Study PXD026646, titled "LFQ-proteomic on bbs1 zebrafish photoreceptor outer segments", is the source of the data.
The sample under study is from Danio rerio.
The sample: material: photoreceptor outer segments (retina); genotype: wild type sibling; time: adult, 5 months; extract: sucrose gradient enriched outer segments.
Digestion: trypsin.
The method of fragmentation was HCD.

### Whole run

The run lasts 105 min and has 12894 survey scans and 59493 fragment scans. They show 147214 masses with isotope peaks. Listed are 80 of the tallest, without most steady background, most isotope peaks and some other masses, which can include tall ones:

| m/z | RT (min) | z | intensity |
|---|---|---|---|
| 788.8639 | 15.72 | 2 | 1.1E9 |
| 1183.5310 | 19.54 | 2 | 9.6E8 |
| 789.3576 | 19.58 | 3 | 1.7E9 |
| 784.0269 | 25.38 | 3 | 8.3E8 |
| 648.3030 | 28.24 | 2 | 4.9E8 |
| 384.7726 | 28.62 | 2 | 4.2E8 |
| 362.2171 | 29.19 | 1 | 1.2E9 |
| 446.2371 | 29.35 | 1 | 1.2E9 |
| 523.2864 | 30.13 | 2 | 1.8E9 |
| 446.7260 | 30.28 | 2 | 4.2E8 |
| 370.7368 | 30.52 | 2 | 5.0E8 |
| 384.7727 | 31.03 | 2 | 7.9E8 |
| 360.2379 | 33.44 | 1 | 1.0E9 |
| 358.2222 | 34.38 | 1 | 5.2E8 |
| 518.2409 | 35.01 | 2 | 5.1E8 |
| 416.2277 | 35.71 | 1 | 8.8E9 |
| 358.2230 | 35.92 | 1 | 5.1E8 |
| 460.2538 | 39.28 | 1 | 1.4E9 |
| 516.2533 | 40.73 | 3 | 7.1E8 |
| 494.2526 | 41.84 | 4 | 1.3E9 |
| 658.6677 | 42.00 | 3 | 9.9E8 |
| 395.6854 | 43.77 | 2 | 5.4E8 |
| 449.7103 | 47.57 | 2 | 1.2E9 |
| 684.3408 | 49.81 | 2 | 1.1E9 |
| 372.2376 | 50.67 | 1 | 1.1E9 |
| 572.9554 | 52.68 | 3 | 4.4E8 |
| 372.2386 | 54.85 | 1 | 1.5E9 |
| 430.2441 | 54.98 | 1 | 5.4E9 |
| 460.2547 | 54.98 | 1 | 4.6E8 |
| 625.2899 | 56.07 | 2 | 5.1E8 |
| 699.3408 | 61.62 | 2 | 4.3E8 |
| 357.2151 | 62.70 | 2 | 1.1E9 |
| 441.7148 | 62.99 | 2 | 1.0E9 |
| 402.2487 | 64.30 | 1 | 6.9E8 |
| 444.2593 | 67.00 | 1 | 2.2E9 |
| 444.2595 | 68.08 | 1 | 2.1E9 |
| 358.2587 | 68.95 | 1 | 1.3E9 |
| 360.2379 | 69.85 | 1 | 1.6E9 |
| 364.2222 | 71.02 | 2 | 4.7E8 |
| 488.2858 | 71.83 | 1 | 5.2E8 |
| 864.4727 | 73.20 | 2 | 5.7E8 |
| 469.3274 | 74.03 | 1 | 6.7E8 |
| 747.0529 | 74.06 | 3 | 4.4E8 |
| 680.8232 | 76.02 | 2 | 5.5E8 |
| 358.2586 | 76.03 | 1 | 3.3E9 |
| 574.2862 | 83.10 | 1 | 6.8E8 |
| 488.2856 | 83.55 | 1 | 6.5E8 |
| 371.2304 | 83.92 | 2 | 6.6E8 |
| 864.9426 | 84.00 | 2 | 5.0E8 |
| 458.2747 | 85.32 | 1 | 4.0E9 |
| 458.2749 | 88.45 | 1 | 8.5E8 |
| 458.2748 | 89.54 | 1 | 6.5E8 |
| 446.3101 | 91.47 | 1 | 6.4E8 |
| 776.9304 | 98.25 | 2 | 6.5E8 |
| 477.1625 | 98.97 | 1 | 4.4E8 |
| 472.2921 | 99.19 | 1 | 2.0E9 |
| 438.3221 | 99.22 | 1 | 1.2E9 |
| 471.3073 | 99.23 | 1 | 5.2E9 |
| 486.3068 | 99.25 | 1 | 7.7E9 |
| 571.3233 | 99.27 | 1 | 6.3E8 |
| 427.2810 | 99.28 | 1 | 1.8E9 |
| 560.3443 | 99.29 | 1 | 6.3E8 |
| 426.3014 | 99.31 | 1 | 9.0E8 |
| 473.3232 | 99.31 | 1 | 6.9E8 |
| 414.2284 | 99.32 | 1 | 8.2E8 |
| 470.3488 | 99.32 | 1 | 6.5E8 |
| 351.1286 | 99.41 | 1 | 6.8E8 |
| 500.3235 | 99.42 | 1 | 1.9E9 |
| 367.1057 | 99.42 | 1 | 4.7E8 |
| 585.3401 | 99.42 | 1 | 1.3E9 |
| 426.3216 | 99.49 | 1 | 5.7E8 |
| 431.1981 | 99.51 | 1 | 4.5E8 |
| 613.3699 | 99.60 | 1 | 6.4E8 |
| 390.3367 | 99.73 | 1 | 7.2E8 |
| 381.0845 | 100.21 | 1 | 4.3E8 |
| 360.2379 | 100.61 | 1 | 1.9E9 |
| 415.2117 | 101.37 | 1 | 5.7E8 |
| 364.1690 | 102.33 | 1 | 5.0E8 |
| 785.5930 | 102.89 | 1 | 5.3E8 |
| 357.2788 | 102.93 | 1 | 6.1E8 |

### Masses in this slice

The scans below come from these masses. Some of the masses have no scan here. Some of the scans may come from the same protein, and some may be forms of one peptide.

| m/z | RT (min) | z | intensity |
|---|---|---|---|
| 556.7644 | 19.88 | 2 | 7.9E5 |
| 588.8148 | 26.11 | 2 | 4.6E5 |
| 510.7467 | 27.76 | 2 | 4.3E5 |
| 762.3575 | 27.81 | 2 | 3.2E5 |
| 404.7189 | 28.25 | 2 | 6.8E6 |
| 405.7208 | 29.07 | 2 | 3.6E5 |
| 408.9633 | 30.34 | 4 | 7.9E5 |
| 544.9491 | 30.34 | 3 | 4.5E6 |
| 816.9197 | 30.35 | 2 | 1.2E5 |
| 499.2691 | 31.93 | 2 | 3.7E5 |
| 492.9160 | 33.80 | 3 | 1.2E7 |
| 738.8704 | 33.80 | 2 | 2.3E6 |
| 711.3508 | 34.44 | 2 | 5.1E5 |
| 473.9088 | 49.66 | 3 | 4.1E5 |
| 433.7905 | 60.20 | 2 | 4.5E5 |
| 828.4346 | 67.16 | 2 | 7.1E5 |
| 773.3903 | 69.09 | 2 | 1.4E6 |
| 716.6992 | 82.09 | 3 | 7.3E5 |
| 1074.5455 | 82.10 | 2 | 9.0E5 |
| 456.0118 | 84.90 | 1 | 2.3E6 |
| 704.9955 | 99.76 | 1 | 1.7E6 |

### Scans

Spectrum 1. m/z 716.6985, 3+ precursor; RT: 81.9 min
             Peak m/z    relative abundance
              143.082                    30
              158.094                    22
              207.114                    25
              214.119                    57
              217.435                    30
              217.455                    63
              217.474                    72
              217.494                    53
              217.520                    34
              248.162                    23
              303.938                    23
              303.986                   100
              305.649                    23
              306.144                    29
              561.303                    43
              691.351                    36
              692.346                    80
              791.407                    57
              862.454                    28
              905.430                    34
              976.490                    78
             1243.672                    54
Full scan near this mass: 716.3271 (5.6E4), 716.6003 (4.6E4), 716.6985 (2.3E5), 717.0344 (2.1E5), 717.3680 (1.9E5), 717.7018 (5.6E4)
Candidates, best first:
#1 AAAYALTDQPAVNAVIDDTTK 90%
Interpreted peaks: b2 at 143.082, b3 at 214.119, y2 at 248.162, internal AAY at 306.144, b6 at 561.303, y6 at 692.346, y7 at 791.407, y8 at 862.454, b9 at 905.430, y9 at 976.490, y12 at 1243.672

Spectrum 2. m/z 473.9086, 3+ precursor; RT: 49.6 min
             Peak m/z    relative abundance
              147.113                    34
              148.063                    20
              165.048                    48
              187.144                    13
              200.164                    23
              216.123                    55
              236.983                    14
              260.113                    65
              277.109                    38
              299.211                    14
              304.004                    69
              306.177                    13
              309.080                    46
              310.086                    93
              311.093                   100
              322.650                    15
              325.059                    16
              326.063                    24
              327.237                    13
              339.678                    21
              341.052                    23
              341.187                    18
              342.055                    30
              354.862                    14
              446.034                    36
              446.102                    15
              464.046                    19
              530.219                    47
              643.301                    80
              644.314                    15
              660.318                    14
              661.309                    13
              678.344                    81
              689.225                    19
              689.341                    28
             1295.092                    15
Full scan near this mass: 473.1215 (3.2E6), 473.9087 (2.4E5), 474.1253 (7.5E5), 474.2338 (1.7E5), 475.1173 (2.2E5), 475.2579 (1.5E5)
Candidates, best first:
#1 EREDIVPFTGEK 90%
Interpreted peaks: y1 at 147.113, y6 2+ at 339.678, b4 at 530.219, b5 at 643.301, y6-NH3 at 661.309, y6 at 678.344

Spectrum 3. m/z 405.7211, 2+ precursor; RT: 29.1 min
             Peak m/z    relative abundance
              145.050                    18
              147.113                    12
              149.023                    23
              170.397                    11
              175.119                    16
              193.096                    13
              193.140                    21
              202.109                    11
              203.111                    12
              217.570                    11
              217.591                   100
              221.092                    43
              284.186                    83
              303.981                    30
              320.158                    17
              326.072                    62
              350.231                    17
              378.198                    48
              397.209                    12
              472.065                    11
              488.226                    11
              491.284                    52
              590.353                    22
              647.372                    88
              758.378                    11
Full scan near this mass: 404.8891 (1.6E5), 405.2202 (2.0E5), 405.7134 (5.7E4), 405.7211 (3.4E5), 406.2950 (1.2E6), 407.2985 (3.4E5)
Candidates, best first:
#1 YGVLGSSK 99%
Interpreted peaks: y1 at 147.113, a2 at 193.096, b2 at 221.092, b3 at 320.158, y4 at 378.198, prec-NH3 2+ at 397.209, y5 at 491.284, y6 at 590.353, y7 at 647.372

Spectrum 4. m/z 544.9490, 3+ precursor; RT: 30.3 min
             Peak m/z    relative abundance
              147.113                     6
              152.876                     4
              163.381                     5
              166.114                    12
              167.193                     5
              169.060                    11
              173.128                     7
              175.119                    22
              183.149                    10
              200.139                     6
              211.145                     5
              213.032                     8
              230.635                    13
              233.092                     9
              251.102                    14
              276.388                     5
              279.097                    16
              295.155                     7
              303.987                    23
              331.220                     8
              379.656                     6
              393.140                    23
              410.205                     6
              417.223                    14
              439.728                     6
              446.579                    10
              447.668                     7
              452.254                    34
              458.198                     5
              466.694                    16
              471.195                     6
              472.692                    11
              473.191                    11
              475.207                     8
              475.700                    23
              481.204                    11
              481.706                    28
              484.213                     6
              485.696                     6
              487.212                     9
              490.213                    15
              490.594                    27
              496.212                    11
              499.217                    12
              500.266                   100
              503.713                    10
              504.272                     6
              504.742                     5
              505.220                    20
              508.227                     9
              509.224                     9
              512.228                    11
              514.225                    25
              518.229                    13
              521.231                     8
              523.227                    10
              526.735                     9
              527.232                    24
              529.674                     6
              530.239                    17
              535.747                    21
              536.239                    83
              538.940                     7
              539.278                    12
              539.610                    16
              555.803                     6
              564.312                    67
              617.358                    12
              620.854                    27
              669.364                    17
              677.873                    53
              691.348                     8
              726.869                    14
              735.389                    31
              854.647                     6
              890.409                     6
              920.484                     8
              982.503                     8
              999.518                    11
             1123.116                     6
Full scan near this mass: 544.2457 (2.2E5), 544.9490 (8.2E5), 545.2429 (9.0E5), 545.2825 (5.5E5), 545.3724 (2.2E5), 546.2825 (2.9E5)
Candidates, best first:
#1 YDNLKPIAEEERR 99%
Interpreted peaks: y2 2+ at 166.114, y1 at 175.119, y3 2+ at 230.635, a2 at 251.102, b2 at 279.097, y4 2+ at 295.155, y2 at 331.220, b3 at 393.140, y11 3+ at 452.254, y12 3+ at 490.594, y8 2+ at 500.266, prec-H2O 3+ at 538.940, prec-NH3 3+ at 539.278, prec-NH3 3+ isotope at 539.610, y9-NH3 2+ at 555.803, y9 2+ at 564.312, y10 2+ at 620.854, y11-NH3 2+ at 669.364, y11 2+ at 677.873, y12-NH3 2+ at 726.869, y12 2+ at 735.389, y8-NH3 at 982.503, y8 at 999.518

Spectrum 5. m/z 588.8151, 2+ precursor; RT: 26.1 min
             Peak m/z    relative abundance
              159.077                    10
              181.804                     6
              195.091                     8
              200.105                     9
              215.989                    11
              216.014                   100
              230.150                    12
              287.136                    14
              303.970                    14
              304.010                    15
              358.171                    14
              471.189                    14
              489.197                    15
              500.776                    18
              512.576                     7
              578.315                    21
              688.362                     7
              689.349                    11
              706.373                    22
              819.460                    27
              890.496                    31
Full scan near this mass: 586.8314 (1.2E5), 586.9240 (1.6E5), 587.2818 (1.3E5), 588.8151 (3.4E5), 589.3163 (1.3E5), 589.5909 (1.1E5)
Candidates, best first:
#1 SAQALQSGSLSK 90%
Interpreted peaks: b2 at 159.077, internal AQ at 200.105, b3 at 287.136, b4 at 358.171, y10-H2O 2+ at 500.776, y6 at 578.315, y7-H2O at 688.362, y7-NH3 at 689.349, y7 at 706.373, y8 at 819.460, y9 at 890.496

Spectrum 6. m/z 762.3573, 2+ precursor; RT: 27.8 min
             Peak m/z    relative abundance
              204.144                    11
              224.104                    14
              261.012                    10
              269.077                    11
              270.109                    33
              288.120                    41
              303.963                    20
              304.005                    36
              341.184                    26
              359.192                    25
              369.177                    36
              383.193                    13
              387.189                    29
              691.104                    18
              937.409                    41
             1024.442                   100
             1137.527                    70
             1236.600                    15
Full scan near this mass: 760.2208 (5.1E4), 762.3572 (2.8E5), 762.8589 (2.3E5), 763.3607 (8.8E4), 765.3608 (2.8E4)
Candidates, best first:
#1 ESAVLSSTETEQDK 90%
Interpreted peaks: b3-H2O at 270.109, b3 at 288.120, a4 at 359.192, b4-H2O at 369.177, b4 at 387.189, y8 at 937.409, y9 at 1024.442, y10 at 1137.527, y11 at 1236.600

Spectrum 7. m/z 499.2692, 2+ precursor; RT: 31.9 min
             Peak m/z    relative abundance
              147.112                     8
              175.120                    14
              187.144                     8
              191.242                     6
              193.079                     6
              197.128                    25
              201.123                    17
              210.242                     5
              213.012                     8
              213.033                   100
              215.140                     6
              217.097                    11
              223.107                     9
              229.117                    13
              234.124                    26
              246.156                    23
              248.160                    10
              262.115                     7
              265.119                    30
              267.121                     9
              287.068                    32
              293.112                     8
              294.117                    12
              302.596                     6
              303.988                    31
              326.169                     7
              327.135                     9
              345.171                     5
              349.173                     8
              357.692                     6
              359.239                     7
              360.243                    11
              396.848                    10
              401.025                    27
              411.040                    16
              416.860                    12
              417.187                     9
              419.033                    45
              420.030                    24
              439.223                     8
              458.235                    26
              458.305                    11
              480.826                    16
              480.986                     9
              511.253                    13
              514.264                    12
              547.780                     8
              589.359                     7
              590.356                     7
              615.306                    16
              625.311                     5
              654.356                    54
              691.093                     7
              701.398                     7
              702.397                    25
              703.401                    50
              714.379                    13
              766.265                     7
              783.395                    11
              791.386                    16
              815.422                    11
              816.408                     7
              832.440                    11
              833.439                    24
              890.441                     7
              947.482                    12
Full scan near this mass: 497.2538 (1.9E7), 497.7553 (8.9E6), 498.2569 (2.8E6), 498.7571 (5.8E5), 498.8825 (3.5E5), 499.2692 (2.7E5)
Candidates, best first:
#1 LTEPVPDAR 80%
Interpreted peaks: y1 at 175.120, a2 at 187.144, b2-H2O at 197.128, b2 at 215.140, y2 at 246.156, b3-H2O at 326.169, y4 at 458.235, y6 at 654.356, y7 at 783.395

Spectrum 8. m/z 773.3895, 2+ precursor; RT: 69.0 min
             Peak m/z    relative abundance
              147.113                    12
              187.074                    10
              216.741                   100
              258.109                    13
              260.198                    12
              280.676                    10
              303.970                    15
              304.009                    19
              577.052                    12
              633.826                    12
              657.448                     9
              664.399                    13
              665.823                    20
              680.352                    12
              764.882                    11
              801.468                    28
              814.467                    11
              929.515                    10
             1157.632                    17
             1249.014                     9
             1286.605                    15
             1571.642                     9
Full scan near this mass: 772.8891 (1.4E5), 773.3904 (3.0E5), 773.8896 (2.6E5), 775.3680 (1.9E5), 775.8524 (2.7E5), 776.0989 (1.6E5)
Candidates, best first:
#1 GEAMDLQHGSLFLK 99%
Interpreted peaks: y1 at 147.113, b2 at 187.074, b3 at 258.109, y2 at 260.198, y6 at 664.399, y12 2+ at 680.352, prec-NH3 2+ at 764.882, y7 at 801.468, y8 at 929.515, y10 at 1157.632, b12 at 1286.605

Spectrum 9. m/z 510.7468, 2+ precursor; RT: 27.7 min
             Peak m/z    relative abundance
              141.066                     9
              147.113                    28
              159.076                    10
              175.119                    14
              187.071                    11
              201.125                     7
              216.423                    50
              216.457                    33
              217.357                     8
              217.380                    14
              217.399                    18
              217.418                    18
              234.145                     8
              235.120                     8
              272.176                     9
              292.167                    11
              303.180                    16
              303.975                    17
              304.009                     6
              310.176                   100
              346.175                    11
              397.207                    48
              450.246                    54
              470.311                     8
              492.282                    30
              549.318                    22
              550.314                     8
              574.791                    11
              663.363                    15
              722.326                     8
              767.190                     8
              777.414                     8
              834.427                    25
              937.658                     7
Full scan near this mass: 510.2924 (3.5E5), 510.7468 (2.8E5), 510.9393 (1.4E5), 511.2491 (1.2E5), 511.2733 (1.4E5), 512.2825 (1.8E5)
Candidates, best first:
#1 ADGNNVFQR 99%
Interpreted peaks: a2 at 159.076, y1 at 175.119, b2 at 187.071, y2 at 303.180, y3 at 450.246, y4 at 549.318, y5 at 663.363, y6 at 777.414, y7 at 834.427

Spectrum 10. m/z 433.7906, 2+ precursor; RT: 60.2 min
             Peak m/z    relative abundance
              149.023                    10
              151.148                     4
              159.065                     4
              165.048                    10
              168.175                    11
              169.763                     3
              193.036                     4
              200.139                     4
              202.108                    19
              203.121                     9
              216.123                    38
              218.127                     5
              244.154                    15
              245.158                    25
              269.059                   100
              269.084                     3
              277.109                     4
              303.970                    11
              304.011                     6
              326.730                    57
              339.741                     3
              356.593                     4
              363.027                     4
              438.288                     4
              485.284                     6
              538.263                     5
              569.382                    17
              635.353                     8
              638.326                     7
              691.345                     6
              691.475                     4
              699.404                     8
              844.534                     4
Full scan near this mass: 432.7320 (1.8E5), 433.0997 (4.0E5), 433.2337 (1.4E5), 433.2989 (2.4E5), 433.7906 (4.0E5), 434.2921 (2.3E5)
Candidates, best first: none found

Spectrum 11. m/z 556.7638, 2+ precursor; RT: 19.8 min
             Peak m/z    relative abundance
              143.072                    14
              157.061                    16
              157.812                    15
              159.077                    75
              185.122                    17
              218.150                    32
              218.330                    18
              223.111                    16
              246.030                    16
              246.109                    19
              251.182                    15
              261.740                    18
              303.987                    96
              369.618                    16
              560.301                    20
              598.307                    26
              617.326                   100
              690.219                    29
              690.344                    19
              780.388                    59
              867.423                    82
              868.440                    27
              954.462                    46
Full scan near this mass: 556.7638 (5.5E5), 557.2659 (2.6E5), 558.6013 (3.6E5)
Candidates, best first:
#1 TGSSYGNVEAK 99%
Interpreted peaks: b2 at 159.077, y2 at 218.150, b3 at 246.109, y5 at 560.301, y6 at 617.326, y7 at 780.388, y8 at 867.423, y9 at 954.462

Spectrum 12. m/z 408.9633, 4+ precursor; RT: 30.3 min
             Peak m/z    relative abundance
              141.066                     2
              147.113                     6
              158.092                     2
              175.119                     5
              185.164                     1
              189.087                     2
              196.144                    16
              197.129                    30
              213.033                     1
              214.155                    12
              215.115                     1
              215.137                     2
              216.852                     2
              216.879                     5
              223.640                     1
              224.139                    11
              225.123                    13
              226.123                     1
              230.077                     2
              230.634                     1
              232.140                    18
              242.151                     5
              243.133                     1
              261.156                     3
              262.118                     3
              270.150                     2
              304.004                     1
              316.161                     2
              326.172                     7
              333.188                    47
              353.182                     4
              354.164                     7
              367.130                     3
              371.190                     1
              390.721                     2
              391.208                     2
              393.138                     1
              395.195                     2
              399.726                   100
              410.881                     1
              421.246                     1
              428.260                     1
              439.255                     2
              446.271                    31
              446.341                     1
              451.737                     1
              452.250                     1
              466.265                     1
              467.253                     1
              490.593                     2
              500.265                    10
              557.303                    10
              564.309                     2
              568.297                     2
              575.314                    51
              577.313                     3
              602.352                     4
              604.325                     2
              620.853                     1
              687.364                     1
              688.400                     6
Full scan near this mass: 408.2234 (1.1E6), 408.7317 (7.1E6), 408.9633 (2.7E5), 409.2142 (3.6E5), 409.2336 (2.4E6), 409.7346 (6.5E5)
Same neutral mass as scan 4, in a different charge state and at about the same time. The peaks in common include that scan's b3, y1, y3 2+, y8 2+, y9 2+, y10 2+, y11 3+ and y12 3+.
Candidates, best first:
#1 YDNLKPIAEEERR 90%
Interpreted peaks: y1-NH3 at 158.092, y1 at 175.119, y3 2+ at 230.634, b3 at 393.138, y6 2+ at 395.195, y7 2+ at 451.737, y11 3+ at 452.250, y12 3+ at 490.593, y8 2+ at 500.265, y9 2+ at 564.309, y10 2+ at 620.853

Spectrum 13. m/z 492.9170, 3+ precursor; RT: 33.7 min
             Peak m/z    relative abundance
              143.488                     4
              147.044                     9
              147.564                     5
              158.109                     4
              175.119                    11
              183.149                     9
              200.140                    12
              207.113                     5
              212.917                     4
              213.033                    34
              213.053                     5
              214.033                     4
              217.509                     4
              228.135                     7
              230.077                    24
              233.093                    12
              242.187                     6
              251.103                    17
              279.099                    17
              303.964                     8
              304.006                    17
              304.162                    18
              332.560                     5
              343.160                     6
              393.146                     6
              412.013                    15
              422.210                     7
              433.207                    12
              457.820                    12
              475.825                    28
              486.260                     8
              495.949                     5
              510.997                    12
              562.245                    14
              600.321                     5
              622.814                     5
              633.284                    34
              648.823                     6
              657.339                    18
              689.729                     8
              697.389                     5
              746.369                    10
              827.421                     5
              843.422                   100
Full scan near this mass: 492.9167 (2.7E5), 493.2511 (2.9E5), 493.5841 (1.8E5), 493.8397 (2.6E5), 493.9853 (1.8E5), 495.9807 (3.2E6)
Compared with scan 12, this peptide measures about 156.09 Da lighter. Recurring here: scan 12's b3 and y1. Moved by the same mass, divided by the ion's charge: that scan's y8 2+ to 422.210 (y7 2+ here), y9 2+ to 486.260 (y8 2+ here).
Candidates, best first:
#1 YDNLKPIAEEER 99%
Interpreted peaks: y1 at 175.119, internal NL-CO at 200.140, internal NL at 228.135, internal DN at 230.077, internal LK at 242.187, a2 at 251.103, b2 at 279.099, y2 at 304.162, internal DNL at 343.160, b3 at 393.146, y7 2+ at 422.210, y3 at 433.207, y8 2+ at 486.260, y4 at 562.245, y5 at 633.284, y11-NH3 2+ at 648.823, y11 2+ at 657.339, y6 at 746.369, b7-NH3 at 827.421, y7 at 843.422

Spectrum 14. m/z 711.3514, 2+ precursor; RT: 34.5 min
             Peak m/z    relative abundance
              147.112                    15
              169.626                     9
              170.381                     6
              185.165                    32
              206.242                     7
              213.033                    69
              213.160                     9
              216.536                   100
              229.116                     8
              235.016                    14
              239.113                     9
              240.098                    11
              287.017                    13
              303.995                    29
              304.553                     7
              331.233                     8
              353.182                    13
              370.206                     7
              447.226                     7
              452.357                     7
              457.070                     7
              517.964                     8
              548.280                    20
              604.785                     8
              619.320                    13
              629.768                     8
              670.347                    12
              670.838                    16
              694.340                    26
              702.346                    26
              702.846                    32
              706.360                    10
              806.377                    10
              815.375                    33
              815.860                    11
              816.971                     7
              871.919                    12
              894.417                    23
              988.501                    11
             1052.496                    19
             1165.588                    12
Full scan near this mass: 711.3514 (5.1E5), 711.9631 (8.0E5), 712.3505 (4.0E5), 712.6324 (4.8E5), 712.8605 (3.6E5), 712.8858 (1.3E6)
Candidates, best first:
#1 QQLGTSAEM[+15.9949]EIAK 99%
Interpreted peaks: y1 at 147.112, b2-H2O at 239.113, b2-NH3 at 240.098, y3 at 331.233, b3-NH3 at 353.182, b3 at 370.206, prec-H2O 2+ at 702.346, prec-NH3 2+ at 702.846, b8 at 815.375, y8 at 894.417, y10 at 1052.496, y11 at 1165.588

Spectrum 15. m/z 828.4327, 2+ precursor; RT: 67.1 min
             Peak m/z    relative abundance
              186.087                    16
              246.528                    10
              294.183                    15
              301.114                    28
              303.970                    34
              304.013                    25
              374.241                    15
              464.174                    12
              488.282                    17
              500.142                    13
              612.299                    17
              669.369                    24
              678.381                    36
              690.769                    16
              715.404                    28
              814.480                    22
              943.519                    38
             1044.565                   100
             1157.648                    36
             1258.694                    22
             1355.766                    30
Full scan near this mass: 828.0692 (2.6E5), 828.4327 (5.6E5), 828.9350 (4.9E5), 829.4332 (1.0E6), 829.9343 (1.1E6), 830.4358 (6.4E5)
Candidates, best first:
#1 ANDPTLTEVNLNNIK 99%
Interpreted peaks: b2 at 186.087, b3 at 301.114, y3 at 374.241, y4 at 488.282, b6 at 612.299, y12-H2O 2+ at 669.369, y12 2+ at 678.381, y6 at 715.404, y7 at 814.480, y8 at 943.519, y9 at 1044.565, y10 at 1157.648, y11 at 1258.694, y12 at 1355.766

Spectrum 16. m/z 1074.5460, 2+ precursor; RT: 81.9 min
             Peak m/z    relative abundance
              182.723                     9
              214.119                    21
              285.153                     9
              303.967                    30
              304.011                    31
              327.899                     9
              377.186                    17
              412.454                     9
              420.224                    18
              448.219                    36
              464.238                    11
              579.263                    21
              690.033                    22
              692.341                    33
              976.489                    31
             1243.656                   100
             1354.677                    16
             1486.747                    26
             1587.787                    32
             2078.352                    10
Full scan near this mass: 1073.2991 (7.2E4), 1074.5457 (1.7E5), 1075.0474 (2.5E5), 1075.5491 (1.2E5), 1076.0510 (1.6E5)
The same neutral mass as scan 1, at another charge and at about the same time. The peaks in common include that scan's b3, y6, y9 and y12.
Candidates, best first:
#1 AAAYALTDQPAVNAVIDDTTK 99%
Interpreted peaks: b3 at 214.119, b4 at 377.186, a5 at 420.224, b5 at 448.219, y4 at 464.238, y5 at 579.263, y6 at 692.341, y9 at 976.489, y12 at 1243.656, y13-NH3 at 1354.677, y14 at 1486.747, y15 at 1587.787

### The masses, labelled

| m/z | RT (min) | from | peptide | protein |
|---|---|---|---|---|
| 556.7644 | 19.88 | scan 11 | TGSSYGNVEAK | agpat3 |
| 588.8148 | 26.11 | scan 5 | SAQALQSGSLSK | hcn1 |
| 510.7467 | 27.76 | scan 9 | ADGNNVFQR | hcn1 |
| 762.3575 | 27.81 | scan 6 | ESAVLSSTETEQDK | hcn1 |
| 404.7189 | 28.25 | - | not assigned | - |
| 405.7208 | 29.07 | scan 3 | YGVLGSSK | agpat3 |
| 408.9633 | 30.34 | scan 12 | YDNLKPIAEEERR | atp5meb |
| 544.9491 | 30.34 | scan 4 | YDNLKPIAEEERR | atp5meb |
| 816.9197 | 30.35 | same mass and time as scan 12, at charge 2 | YDNLKPIAEEERR | atp5meb |
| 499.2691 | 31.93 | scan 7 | LTEPVPDAR (uncertain) | mid1, if the peptide is right |
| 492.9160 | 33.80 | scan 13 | YDNLKPIAEEER | atp5meb |
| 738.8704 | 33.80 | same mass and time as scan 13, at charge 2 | YDNLKPIAEEER | atp5meb |
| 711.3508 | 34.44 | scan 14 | QQLGTSAEM[+15.9949]EIAK | tmod2 |
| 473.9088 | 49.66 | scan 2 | EREDIVPFTGEK | tmod2 |
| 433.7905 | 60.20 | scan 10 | not assigned | - |
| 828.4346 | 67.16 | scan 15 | ANDPTLTEVNLNNIK | tmod2 |
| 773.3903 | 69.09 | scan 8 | GEAMDLQHGSLFLK | ldha |
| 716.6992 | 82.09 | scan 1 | AAAYALTDQPAVNAVIDDTTK | dlst |
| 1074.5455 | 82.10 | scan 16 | AAAYALTDQPAVNAVIDDTTK | dlst |
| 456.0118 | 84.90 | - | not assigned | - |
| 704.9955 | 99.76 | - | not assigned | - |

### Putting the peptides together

- Scans 2, 14 and 15: 3 peptides of Tropomodulin-2 isoform X1 (tmod2, A0AB32T8L0). These scans cover residues 82-93, 188-202 and 288-300 of its 354 residues.
- Scans 3 and 11: 2 peptides of 1-acyl-sn-glycerol-3-phosphate acyltransferase gamma isoform X1 (agpat3, A0AC58IBI8). These scans cover residues 112-119 and 364-374 of its 377 residues.
- Scans 4, 12 and 13: 2 peptides of ATP synthase F(0) complex subunit e, mitochondrial (atp5meb, Q08C42). These scans cover residues 30-42 of its 71 residues.
- Scans 5, 6 and 9: 3 peptides of Potassium/sodium hyperpolarization-activated cyclic nucleotide-gated channel 1 isoform X1 (hcn1, A0AB32TAQ9). These scans cover residues 16-24, 799-810 and 905-918 of its 925 residues.